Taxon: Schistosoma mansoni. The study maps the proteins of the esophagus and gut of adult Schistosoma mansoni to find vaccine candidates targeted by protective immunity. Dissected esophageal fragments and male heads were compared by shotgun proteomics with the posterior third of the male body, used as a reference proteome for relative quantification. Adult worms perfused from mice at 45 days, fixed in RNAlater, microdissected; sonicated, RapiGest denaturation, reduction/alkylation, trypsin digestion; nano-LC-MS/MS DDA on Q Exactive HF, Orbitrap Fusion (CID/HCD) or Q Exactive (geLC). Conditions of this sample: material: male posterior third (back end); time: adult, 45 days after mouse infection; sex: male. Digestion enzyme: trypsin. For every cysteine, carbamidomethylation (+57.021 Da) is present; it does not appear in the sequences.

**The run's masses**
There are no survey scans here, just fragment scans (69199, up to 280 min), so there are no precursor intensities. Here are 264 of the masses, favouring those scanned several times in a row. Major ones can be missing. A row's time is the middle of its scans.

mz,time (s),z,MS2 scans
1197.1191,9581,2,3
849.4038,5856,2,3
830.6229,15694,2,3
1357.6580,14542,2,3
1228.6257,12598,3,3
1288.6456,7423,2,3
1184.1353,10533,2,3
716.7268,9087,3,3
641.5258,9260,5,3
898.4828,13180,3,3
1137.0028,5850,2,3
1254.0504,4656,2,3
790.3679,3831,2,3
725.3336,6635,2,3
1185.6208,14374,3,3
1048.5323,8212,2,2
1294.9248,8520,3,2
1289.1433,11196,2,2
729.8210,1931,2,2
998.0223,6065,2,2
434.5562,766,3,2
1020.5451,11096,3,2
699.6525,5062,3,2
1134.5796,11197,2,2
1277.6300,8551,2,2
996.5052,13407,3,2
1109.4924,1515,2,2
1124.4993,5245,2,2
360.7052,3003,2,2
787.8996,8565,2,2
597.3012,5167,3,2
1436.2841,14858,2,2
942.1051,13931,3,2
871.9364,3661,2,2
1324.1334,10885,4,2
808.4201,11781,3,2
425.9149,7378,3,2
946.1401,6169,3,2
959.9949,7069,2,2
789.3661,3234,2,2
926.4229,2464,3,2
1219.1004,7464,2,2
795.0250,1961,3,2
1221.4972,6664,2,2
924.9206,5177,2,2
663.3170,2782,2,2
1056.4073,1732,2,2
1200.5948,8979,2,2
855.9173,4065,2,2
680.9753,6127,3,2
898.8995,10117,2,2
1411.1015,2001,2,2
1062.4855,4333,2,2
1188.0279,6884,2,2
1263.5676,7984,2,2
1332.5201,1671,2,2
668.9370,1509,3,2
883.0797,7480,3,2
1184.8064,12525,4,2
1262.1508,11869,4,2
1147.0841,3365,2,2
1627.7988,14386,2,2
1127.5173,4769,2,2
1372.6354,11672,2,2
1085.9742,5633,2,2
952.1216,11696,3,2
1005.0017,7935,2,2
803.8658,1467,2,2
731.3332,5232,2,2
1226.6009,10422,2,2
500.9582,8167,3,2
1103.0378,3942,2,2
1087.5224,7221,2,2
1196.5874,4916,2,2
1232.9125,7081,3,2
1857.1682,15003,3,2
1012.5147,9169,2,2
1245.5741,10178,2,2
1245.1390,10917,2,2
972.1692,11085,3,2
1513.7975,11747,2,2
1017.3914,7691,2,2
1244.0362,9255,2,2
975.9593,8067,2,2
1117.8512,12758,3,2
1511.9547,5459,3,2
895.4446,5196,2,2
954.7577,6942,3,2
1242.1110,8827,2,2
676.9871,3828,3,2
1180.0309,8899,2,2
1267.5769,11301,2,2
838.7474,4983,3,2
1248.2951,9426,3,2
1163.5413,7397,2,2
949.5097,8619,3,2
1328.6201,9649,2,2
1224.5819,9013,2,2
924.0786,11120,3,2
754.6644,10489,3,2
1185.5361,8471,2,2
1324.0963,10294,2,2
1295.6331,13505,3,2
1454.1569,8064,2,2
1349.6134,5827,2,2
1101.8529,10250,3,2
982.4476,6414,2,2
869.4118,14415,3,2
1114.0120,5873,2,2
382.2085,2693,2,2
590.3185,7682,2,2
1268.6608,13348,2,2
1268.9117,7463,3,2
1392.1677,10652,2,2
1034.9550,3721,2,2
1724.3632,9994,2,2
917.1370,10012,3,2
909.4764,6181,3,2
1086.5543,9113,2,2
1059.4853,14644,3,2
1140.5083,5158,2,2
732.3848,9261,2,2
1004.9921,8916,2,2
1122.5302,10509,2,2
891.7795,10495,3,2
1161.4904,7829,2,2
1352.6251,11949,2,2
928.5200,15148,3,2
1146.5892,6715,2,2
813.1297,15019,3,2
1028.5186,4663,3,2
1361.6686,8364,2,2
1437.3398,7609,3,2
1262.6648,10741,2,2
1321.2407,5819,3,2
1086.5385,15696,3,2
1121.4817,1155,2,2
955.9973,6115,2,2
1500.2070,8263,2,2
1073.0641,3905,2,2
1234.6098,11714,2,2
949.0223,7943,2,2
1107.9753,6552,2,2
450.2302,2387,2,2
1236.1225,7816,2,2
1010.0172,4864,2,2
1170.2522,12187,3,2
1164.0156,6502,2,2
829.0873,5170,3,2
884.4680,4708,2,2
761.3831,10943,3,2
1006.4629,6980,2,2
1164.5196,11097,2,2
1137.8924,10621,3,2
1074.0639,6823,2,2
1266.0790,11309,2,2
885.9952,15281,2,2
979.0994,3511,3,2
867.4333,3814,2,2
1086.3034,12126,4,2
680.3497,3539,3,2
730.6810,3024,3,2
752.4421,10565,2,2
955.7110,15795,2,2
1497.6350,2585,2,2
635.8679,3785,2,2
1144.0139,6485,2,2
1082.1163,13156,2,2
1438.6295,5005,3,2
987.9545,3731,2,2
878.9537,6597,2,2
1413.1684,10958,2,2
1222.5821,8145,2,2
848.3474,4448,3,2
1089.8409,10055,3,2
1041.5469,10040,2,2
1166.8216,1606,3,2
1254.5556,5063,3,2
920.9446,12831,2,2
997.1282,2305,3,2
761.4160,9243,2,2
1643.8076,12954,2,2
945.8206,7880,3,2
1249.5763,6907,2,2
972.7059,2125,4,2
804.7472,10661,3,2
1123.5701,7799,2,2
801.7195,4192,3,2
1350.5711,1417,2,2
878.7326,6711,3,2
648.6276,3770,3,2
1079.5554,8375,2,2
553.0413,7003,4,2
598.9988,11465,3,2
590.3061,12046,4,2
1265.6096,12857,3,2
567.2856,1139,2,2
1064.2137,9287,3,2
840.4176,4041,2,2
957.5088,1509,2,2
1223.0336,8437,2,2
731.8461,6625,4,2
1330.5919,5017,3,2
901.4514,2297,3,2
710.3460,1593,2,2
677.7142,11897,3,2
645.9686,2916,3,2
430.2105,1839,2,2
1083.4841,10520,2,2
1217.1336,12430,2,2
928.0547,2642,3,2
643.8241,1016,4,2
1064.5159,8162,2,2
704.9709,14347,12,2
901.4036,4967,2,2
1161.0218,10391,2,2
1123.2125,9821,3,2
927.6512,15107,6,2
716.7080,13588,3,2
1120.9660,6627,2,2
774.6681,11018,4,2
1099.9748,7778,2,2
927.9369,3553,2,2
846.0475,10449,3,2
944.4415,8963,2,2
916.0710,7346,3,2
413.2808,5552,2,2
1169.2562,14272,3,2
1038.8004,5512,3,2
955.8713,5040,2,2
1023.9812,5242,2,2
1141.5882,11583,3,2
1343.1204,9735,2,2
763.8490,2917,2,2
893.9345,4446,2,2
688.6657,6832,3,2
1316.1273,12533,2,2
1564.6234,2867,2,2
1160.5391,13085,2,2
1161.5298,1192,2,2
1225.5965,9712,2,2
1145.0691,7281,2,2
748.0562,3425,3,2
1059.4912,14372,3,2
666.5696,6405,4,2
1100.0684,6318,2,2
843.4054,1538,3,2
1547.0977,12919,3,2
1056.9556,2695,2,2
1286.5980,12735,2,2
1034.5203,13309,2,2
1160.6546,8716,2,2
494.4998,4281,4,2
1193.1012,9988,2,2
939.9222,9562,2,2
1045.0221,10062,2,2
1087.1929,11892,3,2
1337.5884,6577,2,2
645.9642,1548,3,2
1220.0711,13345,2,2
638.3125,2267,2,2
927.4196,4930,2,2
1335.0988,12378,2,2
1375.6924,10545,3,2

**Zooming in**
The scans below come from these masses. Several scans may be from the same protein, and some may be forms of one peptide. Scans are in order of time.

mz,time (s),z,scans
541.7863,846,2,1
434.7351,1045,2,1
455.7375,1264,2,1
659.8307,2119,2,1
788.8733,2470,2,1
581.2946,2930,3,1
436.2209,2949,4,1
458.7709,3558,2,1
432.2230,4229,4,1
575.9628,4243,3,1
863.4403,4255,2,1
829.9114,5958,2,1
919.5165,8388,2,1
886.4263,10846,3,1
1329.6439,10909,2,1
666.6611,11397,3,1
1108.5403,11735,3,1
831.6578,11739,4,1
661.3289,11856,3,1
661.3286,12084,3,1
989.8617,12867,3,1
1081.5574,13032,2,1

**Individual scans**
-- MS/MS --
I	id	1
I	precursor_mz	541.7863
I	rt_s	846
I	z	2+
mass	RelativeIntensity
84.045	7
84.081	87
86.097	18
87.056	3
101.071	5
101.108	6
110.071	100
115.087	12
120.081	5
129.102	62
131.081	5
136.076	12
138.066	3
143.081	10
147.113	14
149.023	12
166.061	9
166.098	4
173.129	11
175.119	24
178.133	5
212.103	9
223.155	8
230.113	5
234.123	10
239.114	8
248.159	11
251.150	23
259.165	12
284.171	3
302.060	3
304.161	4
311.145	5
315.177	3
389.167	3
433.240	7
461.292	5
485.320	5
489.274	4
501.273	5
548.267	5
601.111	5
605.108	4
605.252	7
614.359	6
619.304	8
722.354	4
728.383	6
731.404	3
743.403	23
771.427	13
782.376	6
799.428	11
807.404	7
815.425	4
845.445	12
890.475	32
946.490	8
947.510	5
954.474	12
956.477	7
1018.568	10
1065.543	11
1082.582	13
Explained peaks:
175.119 y1 +R
807.404 y6
954.474 y7 +F
485.320 y4-CH4SO
614.359 y5-CH4SO
743.403 y6-CH4SO
890.475 y7-CH4SO
101.108 a1
84.045 immonium E-H2O
84.081 immonium K-NH3
120.081 immonium F
Call: KFEEM[Oxidation]VKR, probable
Protein: T-complex protein 1 subunit epsilon (G4VF75)

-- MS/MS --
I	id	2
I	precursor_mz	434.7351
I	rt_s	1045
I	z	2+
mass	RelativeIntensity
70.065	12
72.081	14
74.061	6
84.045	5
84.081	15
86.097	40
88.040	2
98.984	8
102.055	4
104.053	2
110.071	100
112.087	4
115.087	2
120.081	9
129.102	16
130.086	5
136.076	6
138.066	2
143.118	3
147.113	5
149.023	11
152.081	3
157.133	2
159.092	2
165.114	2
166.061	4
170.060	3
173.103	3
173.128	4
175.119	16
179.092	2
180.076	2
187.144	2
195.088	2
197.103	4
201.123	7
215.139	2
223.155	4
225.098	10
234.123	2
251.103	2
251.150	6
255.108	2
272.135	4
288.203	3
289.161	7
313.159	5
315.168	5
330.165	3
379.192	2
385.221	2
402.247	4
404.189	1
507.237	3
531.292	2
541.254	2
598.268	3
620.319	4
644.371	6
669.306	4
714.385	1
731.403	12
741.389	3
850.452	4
Explained peaks:
175.119 y1 +R
289.161 y2 +N
402.247 y3 +L
531.292 y4 +E
644.371 y5 +L
731.403 y6 +S
225.098 b2 +HS
272.135 y2-NH3
385.221 y3-NH3
197.103 a2
173.128 int. SL-CO
201.123 int. SL
330.165 int. SLE
84.045 immonium E-H2O
86.097 immonium L/I
102.055 immonium E
110.071 immonium H
112.087 immonium R-NH3
Call: HSLELNR, secure
Protein: Guanine nucleotide-binding protein subunit gamma (G4VPE9)

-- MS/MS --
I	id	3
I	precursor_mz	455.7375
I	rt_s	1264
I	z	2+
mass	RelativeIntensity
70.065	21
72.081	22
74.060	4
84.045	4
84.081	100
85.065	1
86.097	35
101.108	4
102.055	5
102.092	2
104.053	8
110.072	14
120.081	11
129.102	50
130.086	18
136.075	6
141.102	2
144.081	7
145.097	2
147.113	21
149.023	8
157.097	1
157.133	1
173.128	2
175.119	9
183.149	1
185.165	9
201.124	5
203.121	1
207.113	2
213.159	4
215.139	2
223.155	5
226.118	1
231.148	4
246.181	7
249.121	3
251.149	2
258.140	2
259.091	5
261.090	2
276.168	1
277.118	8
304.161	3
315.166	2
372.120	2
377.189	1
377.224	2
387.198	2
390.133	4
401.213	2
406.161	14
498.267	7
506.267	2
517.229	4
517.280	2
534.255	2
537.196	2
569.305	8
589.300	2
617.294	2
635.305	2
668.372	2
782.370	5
Explained peaks:
147.113 y1 +K
246.181 y2 +V
377.224 y3 +M
506.267 y4 +E
635.305 y5 +E
782.370 y6 +F
276.168 b2 +KF
534.255 b4 +EE
129.102 y1-H2O
130.086 y1-NH3
617.294 y5-H2O
387.198 b3-H2O
517.229 b4-NH3
101.108 a1
372.120 int. EEM-H2O
390.133 int. EEM
406.161 int. FEE
537.196 int. FEEM
72.081 immonium V
84.045 immonium E-H2O
84.081 immonium K-NH3
102.055 immonium E
104.053 immonium M
120.081 immonium F
Call: KFEEMVK, secure
Protein: T-complex protein 1 subunit epsilon (G4VF75)

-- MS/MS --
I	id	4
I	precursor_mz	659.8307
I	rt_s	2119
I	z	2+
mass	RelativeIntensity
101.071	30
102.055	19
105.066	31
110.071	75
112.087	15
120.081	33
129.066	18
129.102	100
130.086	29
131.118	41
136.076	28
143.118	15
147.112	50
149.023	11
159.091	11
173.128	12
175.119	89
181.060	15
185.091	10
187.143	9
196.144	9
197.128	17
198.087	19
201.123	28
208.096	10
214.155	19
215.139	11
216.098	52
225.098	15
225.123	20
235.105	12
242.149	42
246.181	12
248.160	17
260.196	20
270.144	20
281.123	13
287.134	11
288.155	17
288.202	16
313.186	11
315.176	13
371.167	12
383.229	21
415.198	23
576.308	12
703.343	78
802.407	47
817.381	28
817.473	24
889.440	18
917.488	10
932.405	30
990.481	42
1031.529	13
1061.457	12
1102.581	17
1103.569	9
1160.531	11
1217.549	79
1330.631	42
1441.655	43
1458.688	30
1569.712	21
Explained peaks:
175.119 y1 +R
576.308 y6
802.407 y8 +PE
889.440 y9 +S
990.481 y10 +T
1103.569 y11 +I
216.098 b3 +GTG
198.087 b3-H2O
102.055 immonium E
112.087 immonium R-NH3
Call: GTGITSPESGAVSR, probable
Protein: DNA-directed RNA polymerase III subunit RPC3 (A0A3Q0KP60)

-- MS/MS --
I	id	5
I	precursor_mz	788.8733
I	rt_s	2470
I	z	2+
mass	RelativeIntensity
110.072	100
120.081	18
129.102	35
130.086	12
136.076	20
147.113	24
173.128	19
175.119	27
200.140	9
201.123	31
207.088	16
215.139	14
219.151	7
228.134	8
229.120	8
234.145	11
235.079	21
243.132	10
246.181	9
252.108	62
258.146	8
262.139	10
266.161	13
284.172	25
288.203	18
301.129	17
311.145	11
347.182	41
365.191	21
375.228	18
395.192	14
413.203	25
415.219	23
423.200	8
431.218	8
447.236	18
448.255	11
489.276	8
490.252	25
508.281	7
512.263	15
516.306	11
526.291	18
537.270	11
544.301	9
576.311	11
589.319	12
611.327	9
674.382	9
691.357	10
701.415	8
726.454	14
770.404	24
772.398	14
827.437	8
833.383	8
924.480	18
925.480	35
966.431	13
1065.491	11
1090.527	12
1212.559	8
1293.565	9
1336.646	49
Explained peaks:
147.113 y1 +K
284.172 y2 +H
447.236 y3 +Y
966.431 y8
1065.491 y9 +V
1212.559 y10 +F
252.108 b2 +HN
365.191 b3 +L
512.263 b4 +F
611.327 b5 +V
1293.565 b11
129.102 y1-H2O
130.086 y1-NH3
266.161 y2-H2O
235.079 b2-NH3
347.182 b3-H2O
110.072 immonium H
120.081 immonium F
136.076 immonium Y
Call: HNLFVSSTEDYHK, secure
Protein: T-complex protein 1 subunit epsilon (G4VF75)

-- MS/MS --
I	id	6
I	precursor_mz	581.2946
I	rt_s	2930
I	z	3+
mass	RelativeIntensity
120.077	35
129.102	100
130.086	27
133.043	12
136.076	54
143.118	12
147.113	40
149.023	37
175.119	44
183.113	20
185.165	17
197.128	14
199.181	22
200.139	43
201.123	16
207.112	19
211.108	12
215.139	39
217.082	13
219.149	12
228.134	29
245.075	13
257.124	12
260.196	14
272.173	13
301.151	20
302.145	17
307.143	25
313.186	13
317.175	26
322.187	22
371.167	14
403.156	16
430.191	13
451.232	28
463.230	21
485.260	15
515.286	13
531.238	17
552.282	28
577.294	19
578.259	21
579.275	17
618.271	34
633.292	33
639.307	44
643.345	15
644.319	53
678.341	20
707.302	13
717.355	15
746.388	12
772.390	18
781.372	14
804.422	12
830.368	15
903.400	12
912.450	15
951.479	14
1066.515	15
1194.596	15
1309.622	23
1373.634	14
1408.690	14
Explained peaks:
175.119 y1 +R
272.173 y2 +P
644.319 y5 +PQM[Oxidation]
781.372 y6 +H
1373.634 y11
951.479 y8-CH4SO
1066.515 y9-CH4SO
1194.596 y10-CH4SO
1309.622 y11-CH4SO
1408.690 y12-CH4SO
129.102 a2
Call: GVIVDKDFSHPQM[Oxidation]PR, probable
Protein: T-complex protein 1 subunit epsilon (G4VF75)

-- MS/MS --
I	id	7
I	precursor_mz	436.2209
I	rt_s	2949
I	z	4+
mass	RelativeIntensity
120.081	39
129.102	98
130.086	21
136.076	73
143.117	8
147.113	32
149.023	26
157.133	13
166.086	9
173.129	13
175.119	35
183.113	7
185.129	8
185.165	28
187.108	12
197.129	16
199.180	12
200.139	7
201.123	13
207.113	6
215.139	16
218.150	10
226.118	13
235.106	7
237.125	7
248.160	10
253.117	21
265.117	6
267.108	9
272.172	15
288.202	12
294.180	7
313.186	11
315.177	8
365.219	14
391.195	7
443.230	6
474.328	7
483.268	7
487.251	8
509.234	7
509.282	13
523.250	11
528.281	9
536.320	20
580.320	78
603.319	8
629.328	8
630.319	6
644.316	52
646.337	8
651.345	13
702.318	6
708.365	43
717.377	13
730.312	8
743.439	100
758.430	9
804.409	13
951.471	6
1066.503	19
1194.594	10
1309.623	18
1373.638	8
The same neutral mass as scan 6, at another charge and at about the same time. Recurring here: scan 6's y1, y2, y5 and y11.
Explained peaks:
175.119 y1 +R
272.172 y2 +P
644.316 y5 +PQM[Oxidation]
391.195 y6^2 +H
1373.638 y11
523.250 b14^3
483.268 y4-CH4SO
580.320 y5-CH4SO
717.377 y6-CH4SO
804.409 y7-CH4SO
1066.503 y9-CH4SO
1194.594 y10-CH4SO
1309.623 y11-CH4SO
129.102 a2
120.081 immonium F
Call: GVIVDKDFSHPQM[Oxidation]PR, probable
Protein: T-complex protein 1 subunit epsilon (G4VF75)

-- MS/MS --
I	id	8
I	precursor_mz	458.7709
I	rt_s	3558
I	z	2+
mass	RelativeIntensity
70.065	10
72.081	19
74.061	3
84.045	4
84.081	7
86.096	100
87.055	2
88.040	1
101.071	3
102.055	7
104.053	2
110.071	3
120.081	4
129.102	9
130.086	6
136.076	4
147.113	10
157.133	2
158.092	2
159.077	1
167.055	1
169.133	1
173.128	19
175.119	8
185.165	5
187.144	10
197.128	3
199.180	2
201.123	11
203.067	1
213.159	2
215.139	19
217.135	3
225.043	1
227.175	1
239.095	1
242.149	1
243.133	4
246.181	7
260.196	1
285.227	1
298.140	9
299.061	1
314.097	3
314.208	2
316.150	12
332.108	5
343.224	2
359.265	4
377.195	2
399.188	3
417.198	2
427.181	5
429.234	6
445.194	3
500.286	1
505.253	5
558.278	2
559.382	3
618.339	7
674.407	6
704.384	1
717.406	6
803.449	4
Explained peaks:
147.113 y1 +K
246.181 y2 +V
359.265 y3 +L
559.382 y5 +SL
674.407 y6 +D
803.449 y7 +E
243.133 b2 +LE
445.194 b4 +DS
558.278 b5 +L
129.102 y1-H2O
130.086 y1-NH3
427.181 b4-H2O
215.139 a2
417.198 a4
173.128 int. SL-CO
185.165 int. LV-CO
199.180 int. LL-CO
201.123 int. SL
203.067 int. DS
213.159 int. LV
227.175 int. LL
298.140 int. DSL-H2O
314.097 int. EDS-H2O
314.208 int. SLL
316.150 int. DSL
332.108 int. EDS
429.234 int. DSLL
72.081 immonium V
84.045 immonium E-H2O
84.081 immonium K-NH3
86.096 immonium L/I
88.040 immonium D
102.055 immonium E
Call: LEDSLLVK, secure
Protein: T-complex protein 1 subunit epsilon (G4VF75)

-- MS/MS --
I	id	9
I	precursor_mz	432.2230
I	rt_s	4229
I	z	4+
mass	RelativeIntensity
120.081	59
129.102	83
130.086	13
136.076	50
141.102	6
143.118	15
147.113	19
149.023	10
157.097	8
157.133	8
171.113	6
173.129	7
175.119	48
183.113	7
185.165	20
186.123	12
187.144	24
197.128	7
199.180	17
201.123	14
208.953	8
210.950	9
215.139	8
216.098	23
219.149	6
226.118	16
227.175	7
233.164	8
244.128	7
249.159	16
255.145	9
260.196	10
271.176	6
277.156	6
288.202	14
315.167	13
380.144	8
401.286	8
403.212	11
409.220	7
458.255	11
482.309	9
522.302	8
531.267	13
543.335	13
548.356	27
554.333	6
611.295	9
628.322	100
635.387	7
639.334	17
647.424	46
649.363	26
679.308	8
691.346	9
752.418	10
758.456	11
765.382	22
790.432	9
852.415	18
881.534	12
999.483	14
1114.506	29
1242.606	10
Compared with scan 6, the neutral mass is about 16.00 Da lighter. Recurring here: scan 6's y1. Shifted by that mass: that scan's y5 to 628.322, y6 to 765.382.
Explained peaks:
175.119 y1 +R
403.212 y3 +MP
531.267 y4 +Q
628.322 y5 +P
765.382 y6 +H
852.415 y7 +S
999.483 y8 +F
1114.506 y9 +D
1242.606 y10 +K
157.097 b2 +GV
255.145 y2-NH3
611.295 y5-NH3
129.102 a2
226.118 int. PQ
244.128 int. DK
120.081 immonium F
Call: GVIVDKDFSHPQMPR, secure
Protein: T-complex protein 1 subunit epsilon (G4VF75)

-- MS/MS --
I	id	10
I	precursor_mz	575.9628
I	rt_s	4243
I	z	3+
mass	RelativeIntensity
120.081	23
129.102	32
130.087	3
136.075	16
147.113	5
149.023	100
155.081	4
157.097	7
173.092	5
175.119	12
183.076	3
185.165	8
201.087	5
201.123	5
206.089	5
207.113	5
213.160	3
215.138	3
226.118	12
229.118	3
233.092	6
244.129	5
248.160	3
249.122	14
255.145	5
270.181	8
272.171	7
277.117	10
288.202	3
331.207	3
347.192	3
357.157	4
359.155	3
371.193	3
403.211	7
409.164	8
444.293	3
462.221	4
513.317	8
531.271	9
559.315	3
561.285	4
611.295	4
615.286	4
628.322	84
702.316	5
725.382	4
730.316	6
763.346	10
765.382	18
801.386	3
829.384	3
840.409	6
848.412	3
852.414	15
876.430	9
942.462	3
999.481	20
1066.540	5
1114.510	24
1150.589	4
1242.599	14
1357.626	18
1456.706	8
The same neutral mass as scan 9, at another charge and at about the same time. The peaks in common include scan 9's y3, y4, y5, y6, y7, y8, y9 and y10.
Explained peaks:
175.119 y1 +R
272.171 y2 +P
403.211 y3 +M
531.271 y4 +Q
628.322 y5 +P
765.382 y6 +H
852.414 y7 +S
999.481 y8 +F
1114.510 y9 +D
1242.599 y10 +K
1357.626 y11 +D
1456.706 y12 +V
157.097 b2 +GV
270.181 b3 +I
255.145 y2-NH3
611.295 y5-NH3
129.102 a2
185.165 int. VI-CO
213.160 int. VI
226.118 int. PQ
244.129 int. DK
357.157 int. PQM
359.155 int. DKD
120.081 immonium F
Call: GVIVDKDFSHPQMPR, secure
Protein: T-complex protein 1 subunit epsilon (G4VF75)

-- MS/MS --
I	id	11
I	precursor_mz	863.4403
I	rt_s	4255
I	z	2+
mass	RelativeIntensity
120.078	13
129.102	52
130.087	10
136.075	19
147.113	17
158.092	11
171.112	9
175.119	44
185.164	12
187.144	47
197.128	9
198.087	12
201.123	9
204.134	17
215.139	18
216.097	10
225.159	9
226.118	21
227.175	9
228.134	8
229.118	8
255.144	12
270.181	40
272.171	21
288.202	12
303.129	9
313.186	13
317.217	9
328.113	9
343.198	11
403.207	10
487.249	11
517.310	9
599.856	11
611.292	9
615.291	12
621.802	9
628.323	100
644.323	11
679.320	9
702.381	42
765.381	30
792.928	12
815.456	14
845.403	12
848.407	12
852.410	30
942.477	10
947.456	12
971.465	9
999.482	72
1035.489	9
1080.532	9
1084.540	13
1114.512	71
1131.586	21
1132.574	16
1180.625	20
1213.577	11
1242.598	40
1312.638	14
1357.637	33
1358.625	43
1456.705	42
The same neutral mass as scan 10, in a different charge state and at about the same time. Recurring here: that scan's y5, y6, y7, y8, y9, y10, y11 and y12.
Explained peaks:
175.119 y1 +R
272.171 y2 +P
403.207 y3 +M
628.323 y5 +PQ
765.381 y6 +H
852.410 y7 +S
999.482 y8 +F
1114.512 y9 +D
1242.598 y10 +K
621.802 y10^2
1357.637 y11 +D
679.320 y11^2
1456.705 y12 +V
270.181 b3 +GVI
158.092 y1-NH3
255.144 y2-NH3
611.292 y5-NH3
1080.532 b10-H2O
129.102 a2
226.118 int. PQ
343.198 int. VDK
120.078 immonium F
Call: GVIVDKDFSHPQMPR, secure
Protein: T-complex protein 1 subunit epsilon (G4VF75)

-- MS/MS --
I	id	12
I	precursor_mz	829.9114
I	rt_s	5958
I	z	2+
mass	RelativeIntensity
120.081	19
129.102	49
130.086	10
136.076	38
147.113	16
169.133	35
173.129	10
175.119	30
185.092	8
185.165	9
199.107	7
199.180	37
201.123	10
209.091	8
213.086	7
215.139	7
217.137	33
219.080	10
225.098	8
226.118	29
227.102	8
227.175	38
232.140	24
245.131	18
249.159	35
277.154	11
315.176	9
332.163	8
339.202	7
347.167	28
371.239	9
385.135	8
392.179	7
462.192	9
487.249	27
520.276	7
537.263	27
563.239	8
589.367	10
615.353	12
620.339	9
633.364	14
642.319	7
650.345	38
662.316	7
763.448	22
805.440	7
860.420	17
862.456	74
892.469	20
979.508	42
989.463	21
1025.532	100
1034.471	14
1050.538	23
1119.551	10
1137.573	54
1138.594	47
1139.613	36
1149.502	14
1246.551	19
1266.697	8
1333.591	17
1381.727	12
Explained peaks:
175.119 y1 +R
232.140 y2 +G
347.167 y3 +D
462.192 y4 +N[Deamidated]
563.239 y5 +T
662.316 y6 +V
1034.471 y10
1149.502 y11 +D
1246.551 y12 +P
1333.591 y13 +S
227.175 b2 +LL
979.508 b10-H2O
199.180 a2
385.135 int. PDGD
Call: LLVSPDGDVTVTN[Deamidated]DGR, secure
Protein: T-complex protein 1 subunit epsilon (G4VF75)

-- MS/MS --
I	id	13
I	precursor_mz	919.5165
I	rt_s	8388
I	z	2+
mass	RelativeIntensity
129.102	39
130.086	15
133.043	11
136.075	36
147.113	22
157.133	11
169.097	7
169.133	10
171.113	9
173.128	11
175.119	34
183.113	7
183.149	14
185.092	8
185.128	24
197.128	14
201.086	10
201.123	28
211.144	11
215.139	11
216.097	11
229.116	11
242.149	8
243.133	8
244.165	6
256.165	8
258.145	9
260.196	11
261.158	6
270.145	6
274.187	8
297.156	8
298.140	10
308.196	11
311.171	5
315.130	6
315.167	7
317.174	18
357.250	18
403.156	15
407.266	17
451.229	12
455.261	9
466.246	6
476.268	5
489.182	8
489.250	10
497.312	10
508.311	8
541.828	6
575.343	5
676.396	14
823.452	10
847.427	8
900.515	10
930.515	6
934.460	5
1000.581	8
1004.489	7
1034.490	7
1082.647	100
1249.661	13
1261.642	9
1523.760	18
Explained peaks:
147.113 y1 +K
260.196 y2 +L
476.268 y4 +SE
575.343 y5 +V
676.396 y6 +T
1082.647 y10
541.828 y10^2
185.128 b2 +AL
256.165 b3 +A
129.102 y1-H2O
130.086 y1-NH3
157.133 a2
258.145 int. SGL
308.196 int. LPP
315.130 int. AEN
407.266 int. PPIV
508.311 int. PPIVT
Call: ALAENSGLPPIVTVSELK, probable
Protein: T-complex protein 1 subunit epsilon (G4VF75)

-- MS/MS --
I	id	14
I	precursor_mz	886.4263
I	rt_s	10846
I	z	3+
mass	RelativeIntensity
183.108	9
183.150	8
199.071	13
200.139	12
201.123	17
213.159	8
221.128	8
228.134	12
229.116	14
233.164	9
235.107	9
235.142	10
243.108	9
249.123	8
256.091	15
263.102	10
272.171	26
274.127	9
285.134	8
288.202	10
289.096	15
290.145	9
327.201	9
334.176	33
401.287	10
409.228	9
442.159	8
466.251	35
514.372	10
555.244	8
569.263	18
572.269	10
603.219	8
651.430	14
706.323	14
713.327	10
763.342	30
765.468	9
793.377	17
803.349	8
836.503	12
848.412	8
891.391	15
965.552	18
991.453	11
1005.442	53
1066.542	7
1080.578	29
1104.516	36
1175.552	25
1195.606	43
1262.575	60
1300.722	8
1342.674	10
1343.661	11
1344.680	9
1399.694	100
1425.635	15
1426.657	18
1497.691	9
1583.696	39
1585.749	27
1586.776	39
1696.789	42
Explained peaks:
288.202 y2 +LR
401.287 y3 +L
514.372 y4 +L
651.430 y5 +H
765.468 y6 +N
836.503 y7 +A
965.552 y8 +E
1080.578 y9 +D
1195.606 y10 +D
1342.674 y11 +F
1399.694 y12 +G
572.269 b6
848.412 y14-H2O^2
199.071 b2-H2O
256.091 b3-H2O
442.159 b5-NH3
555.244 b6-NH3
243.108 int. GAN
327.201 int. NLV
Call: DTGANLVICQWGFDDEANHLLLR, secure
Protein: T-complex protein 1 subunit epsilon (G4VF75)
Probably mixed in: GIYVWDVEGNCYMDFLSAYSAVNQGHCHPR, charge 4, m/z 887.14; its peaks: y2 272.171, b3 334.176, y3 409.228, y4 569.263, y5 706.323, y6 763.342, y8 1005.442, y9 1104.516, y10 1175.552, y11 1262.575, y12 1425.635, y15 1696.789

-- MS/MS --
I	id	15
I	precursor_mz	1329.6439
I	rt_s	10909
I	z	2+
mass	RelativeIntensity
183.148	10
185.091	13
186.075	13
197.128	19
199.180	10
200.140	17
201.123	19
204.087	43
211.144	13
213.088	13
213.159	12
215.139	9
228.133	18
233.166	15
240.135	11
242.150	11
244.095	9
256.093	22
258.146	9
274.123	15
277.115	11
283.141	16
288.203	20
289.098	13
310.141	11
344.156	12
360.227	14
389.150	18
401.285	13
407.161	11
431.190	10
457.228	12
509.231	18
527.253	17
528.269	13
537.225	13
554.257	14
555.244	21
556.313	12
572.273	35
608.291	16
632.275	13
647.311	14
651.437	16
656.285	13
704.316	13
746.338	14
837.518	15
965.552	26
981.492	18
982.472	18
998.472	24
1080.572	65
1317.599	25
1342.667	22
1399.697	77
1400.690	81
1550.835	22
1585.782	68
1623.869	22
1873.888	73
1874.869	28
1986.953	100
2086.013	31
Explained peaks:
288.203 y2 +LR
401.285 y3 +L
651.437 y5 +HL
965.552 y8 +EAN
1080.572 y9 +D
1342.667 y11 +FD
1399.697 y12 +G
1585.782 y13 +W
1873.888 y15 +CQ
1986.953 y16 +I
2086.013 y17 +V
572.273 b6
256.093 b3-H2O
554.257 b6-H2O
555.244 b6-NH3
200.140 int. NL-CO
213.159 int. LV
228.133 int. NL
274.123 int. IC
289.098 int. CQ
344.156 int. TGAN
1400.690 y12+i
Call: DTGANLVICQWGFDDEANHLLLR as its M+1 isotope, secure
Protein: T-complex protein 1 subunit epsilon (G4VF75)

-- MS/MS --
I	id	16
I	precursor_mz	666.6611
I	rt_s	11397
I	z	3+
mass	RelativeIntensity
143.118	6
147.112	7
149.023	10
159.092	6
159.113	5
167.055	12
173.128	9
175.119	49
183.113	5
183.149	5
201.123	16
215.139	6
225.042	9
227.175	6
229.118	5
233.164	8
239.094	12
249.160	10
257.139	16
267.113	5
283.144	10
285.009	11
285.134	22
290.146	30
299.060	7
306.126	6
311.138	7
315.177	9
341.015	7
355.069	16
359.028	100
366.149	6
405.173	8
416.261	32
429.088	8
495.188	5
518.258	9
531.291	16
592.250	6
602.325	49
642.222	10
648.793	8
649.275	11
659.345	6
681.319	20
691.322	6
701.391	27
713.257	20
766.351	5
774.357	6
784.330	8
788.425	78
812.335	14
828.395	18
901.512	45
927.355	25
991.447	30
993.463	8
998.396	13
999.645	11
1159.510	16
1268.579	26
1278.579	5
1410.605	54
Explained peaks:
175.119 y1 +R
416.261 y3 +LQ
531.291 y4 +D
602.325 y5 +A
701.391 y6 +V
788.425 y7 +S
901.512 y8 +L
366.149 b3 +M[Oxidation]FA
495.188 b4 +E
642.222 b5 +M[Oxidation]
713.257 b6 +A
812.335 b7 +V
927.355 b8 +D
998.396 b9 +A
257.139 y4-H2O^2
267.113 a2
784.330 a7
Call: M[Oxidation]FAEM[Oxidation]AVDAVLSVADLQR, secure
Protein: T-complex protein 1 subunit epsilon (G4VF75)
Probably mixed in: HFGSYVTHETHNFIYFYLDDR, charge 4, m/z 666.06; its peaks: b2 285.134, y2 290.146, y3 405.173, y4 518.258, b5 592.250, y5 681.319, b6 691.322, y7 991.447, b10 1159.510

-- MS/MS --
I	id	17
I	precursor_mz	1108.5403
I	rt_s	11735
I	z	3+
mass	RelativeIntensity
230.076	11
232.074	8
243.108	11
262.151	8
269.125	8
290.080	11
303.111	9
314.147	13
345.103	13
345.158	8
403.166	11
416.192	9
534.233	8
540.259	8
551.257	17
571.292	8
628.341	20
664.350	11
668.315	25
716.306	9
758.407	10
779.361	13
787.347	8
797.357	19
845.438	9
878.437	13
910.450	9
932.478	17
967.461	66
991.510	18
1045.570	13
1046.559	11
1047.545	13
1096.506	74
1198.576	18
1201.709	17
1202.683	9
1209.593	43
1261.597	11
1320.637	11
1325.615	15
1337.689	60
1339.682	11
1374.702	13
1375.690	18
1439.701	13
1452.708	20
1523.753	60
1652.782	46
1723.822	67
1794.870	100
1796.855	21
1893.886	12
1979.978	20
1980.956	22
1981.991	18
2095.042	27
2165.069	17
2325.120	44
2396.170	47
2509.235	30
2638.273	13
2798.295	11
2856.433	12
Explained peaks:
540.259 y4
668.315 y5 +Q
797.357 y6 +E
910.450 y7 +L
967.461 y8 +G
1096.506 y9 +E
1209.593 y10 +I
1337.689 y11 +K
1452.708 y12 +D
1523.753 y13 +A
1652.782 y14 +E
1723.822 y15 +A
1794.870 y16 +A
1980.956 y18 +SV
1047.545 y19^2 +L
2165.069 y20 +A
2325.120 y21 +C
2396.170 y22 +A
1198.576 y22^2
2509.235 y23 +I
2638.273 y24 +E
2798.295 y25 +C
779.361 y6-H2O
1320.637 y11-NH3
1325.615 b14-H2O
232.074 int. AC
243.108 int. AGGG
290.080 int. CE
303.111 int. ACA
345.158 int. IAC
403.166 int. CEI
416.192 int. IACA
Call: VIAGGGACEIACALSVAAEADKIEGLEQYAMR, secure
Protein: T-complex protein 1 subunit epsilon (G4VF75)

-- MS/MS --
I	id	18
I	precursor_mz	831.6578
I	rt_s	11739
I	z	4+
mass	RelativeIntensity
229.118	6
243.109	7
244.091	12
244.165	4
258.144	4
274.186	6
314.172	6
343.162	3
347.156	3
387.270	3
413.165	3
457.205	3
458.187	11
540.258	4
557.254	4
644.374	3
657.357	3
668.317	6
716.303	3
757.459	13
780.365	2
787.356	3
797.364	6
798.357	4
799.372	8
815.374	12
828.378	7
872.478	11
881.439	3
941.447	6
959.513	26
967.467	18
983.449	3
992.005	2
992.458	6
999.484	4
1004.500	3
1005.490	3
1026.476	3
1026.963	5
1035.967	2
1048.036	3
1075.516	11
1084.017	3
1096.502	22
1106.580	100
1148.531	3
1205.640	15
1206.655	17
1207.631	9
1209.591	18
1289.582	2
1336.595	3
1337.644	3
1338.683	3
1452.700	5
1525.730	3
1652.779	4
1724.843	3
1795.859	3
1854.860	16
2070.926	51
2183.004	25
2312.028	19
Same neutral mass as scan 17, in a different charge state and at about the same time. Recurring here: that scan's y4, y5, y6, y8, y9, y10, y12 and y14.
Explained peaks:
540.258 y4
668.317 y5 +Q
797.364 y6 +E
967.467 y8 +GL
1096.502 y9 +E
1209.591 y10 +I
1452.700 y12 +DK
1652.779 y14 +EA
1075.516 y31^3
815.374 b9
999.484 b11 +IA
Call: VIAGGGACEIACALSVAAEADKIEGLEQYAMR, probable
Protein: T-complex protein 1 subunit epsilon (G4VF75)
Probably mixed in: DVNQVFSDIQELVR, charge 2, m/z 831.43; its peaks: y2 274.186, y3 387.270, b4 457.205, y5 644.374, y6 757.459, y7 872.478, y8 959.513, y9 1106.580

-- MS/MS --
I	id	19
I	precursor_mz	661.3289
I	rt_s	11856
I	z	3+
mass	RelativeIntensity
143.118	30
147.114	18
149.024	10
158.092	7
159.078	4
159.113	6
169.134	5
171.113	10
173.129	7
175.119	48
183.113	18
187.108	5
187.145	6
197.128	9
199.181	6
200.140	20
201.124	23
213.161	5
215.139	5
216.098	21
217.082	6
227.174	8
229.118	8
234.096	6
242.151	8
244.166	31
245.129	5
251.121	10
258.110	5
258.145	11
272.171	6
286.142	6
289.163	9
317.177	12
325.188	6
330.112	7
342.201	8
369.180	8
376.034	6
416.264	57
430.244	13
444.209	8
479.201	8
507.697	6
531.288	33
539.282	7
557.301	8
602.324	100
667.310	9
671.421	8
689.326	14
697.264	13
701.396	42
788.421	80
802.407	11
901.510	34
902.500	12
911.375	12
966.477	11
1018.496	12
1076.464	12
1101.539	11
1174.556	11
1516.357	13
Against scan 16, this peptide measures about 16.00 Da lighter. Recurring here: that scan's y1, y3, y4, y5, y6, y7 and y8. Shifted by that mass: scan 16's b4 to 479.201, b6 to 697.264, b8 to 911.375.
Explained peaks:
175.119 y1 +R
416.264 y3 +LQ
531.288 y4 +D
602.324 y5 +A
701.396 y6 +V
788.421 y7 +S
901.510 y8 +L
479.201 b4
697.264 b6 +M[Oxidation]A
911.375 b8 +VD
158.092 y1-NH3
342.201 y6-H2O^2
251.121 a2
143.118 int. AV-CO
159.113 int. SV-CO
171.113 int. AV
173.129 int. LS-CO
183.113 int. LS-H2O
187.108 int. SV
201.124 int. LS
213.161 int. VL
229.118 int. DL
242.151 int. LQ
258.145 int. SVA
286.142 int. AVD
Call: MFAEM[Oxidation]AVDAVLSVADLQR, probable; else M[Oxidation]FAEMAVDAVLSVADLQR, outside chance
The site of the modification is ambiguous.
Protein: T-complex protein 1 subunit epsilon (G4VF75)

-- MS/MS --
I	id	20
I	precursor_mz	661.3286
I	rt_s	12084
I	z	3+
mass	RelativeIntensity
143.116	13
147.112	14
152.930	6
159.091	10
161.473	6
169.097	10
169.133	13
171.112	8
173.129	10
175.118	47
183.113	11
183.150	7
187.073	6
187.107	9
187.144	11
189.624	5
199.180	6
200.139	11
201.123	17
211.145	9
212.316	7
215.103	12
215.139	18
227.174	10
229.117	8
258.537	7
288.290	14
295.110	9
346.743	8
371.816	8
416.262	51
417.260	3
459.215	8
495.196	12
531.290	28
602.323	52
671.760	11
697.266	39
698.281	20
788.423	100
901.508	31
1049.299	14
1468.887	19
The same precursor as scan 19, but 4 min later. A modification may sit on another residue here, which would move the fragments between the two sites. Recurring here: that scan's b6, y1, y3, y4, y5, y7 and y8.
Explained peaks:
175.118 y1 +R
416.262 y3 +LQ
531.290 y4 +D
602.323 y5 +A
788.423 y7 +SV
901.508 y8 +L
295.110 b2 +M[Oxidation]F
697.266 b6
143.116 int. AV-CO
169.097 int. SV-H2O
171.112 int. AV
173.129 int. LS-CO
183.113 int. LS-H2O
187.073 int. DA
187.107 int. SV
201.123 int. LS
215.103 int. VD
229.117 int. DL
Call: M[Oxidation]FAEMAVDAVLSVADLQR, secure
Protein: T-complex protein 1 subunit epsilon (G4VF75)

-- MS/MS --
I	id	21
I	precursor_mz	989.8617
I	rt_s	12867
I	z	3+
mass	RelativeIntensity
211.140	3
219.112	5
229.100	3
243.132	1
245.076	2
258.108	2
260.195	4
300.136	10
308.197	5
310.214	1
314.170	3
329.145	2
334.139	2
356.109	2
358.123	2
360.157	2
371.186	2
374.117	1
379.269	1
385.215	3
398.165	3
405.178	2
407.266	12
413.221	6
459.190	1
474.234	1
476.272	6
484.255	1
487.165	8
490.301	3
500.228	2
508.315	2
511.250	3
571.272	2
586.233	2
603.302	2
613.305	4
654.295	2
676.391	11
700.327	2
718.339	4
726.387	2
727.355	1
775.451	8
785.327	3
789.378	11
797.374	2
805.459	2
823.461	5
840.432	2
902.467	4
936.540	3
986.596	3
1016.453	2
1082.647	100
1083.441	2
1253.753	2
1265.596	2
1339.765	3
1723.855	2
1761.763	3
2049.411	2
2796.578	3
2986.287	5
Against scan 13, this peptide measures about 1129.54 Da heavier. The peaks in common include scan 13's y2, y4, y6 and y10.
Explained peaks:
260.195 y2 +LK
476.272 y4 +SE
676.391 y6 +TV
775.451 y7 +V
1082.647 y10 +PPI
1339.765 y13 +SGL
219.112 b2 +AF
405.178 b4 +AD
718.339 b7 +ALE
789.378 b8 +A
902.467 b9 +I
700.327 b7-H2O
229.100 int. PM
243.132 int. LE
258.108 int. ADA
300.136 int. PMA
308.197 int. LPP
310.214 int. PIV
314.170 int. ALE
334.139 int. FAD
407.266 int. PPIV
413.221 int. AIPM
484.255 int. PMALA
508.315 int. PPIVT
613.305 int. PMALAE
Call: AFADALEAIPMALAENSGLPPIVTVSELK, probable
Protein: T-complex protein 1 subunit epsilon (G4VF75)

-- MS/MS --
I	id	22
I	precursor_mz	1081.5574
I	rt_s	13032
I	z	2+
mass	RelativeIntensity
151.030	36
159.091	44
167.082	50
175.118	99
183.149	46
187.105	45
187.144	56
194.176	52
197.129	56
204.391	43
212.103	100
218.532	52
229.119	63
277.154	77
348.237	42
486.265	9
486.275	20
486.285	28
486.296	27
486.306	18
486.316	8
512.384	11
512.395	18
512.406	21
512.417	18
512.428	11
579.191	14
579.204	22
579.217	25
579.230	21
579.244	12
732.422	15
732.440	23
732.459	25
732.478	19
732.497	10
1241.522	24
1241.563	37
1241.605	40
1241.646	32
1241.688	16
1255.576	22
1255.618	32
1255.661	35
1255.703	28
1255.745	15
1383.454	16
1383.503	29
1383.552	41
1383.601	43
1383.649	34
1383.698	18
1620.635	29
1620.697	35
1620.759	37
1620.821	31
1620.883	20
Explained peaks: nothing assigned
Call: unassigned

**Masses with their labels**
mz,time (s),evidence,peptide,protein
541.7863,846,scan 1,KFEEM[Oxidation]VKR,T-complex protein 1 subunit epsilon (G4VF75)
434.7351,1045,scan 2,HSLELNR,Guanine nucleotide-binding protein subunit gamma (G4VPE9)
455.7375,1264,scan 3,KFEEMVK,T-complex protein 1 subunit epsilon (G4VF75)
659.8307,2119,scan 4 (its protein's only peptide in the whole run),GTGITSPESGAVSR,DNA-directed RNA polymerase III subunit RPC3 (A0A3Q0KP60) (rests on one peptide)
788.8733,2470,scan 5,HNLFVSSTEDYHK,T-complex protein 1 subunit epsilon (G4VF75)
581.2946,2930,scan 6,GVIVDKDFSHPQM[Oxidation]PR,T-complex protein 1 subunit epsilon (G4VF75)
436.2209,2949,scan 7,GVIVDKDFSHPQM[Oxidation]PR,T-complex protein 1 subunit epsilon (G4VF75)
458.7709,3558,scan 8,LEDSLLVK,T-complex protein 1 subunit epsilon (G4VF75)
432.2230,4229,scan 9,GVIVDKDFSHPQMPR,T-complex protein 1 subunit epsilon (G4VF75)
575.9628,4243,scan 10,GVIVDKDFSHPQMPR,T-complex protein 1 subunit epsilon (G4VF75)
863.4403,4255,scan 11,GVIVDKDFSHPQMPR,T-complex protein 1 subunit epsilon (G4VF75)
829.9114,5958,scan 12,LLVSPDGDVTVTN[Deamidated]DGR,T-complex protein 1 subunit epsilon (G4VF75)
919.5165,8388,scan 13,ALAENSGLPPIVTVSELK,T-complex protein 1 subunit epsilon (G4VF75)
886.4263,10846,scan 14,DTGANLVICQWGFDDEANHLLLR,T-complex protein 1 subunit epsilon (G4VF75)
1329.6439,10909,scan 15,DTGANLVICQWGFDDEANHLLLR as its M+1 isotope,T-complex protein 1 subunit epsilon (G4VF75)
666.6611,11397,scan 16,M[Oxidation]FAEM[Oxidation]AVDAVLSVADLQR,T-complex protein 1 subunit epsilon (G4VF75)
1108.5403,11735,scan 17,VIAGGGACEIACALSVAAEADKIEGLEQYAMR,T-complex protein 1 subunit epsilon (G4VF75)
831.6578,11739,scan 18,VIAGGGACEIACALSVAAEADKIEGLEQYAMR,T-complex protein 1 subunit epsilon (G4VF75)
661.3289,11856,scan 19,MFAEM[Oxidation]AVDAVLSVADLQR (site uncertain),T-complex protein 1 subunit epsilon (G4VF75)
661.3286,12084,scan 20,M[Oxidation]FAEMAVDAVLSVADLQR,T-complex protein 1 subunit epsilon (G4VF75)
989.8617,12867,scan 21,AFADALEAIPMALAENSGLPPIVTVSELK,T-complex protein 1 subunit epsilon (G4VF75)
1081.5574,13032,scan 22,no label,-

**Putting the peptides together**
- Scans 1, 3, 5, 6, 7, 8, 9, 10, 11, 12, 13, 14, 15, 16, 17, 18, 19, 20 and 21: 11 peptides of T-complex protein 1 subunit epsilon (G4VF75). These scans cover residues 65-80, 189-206, 224-246, 269-281, 289-296, 299-321 and 423-483 of its 545 residues.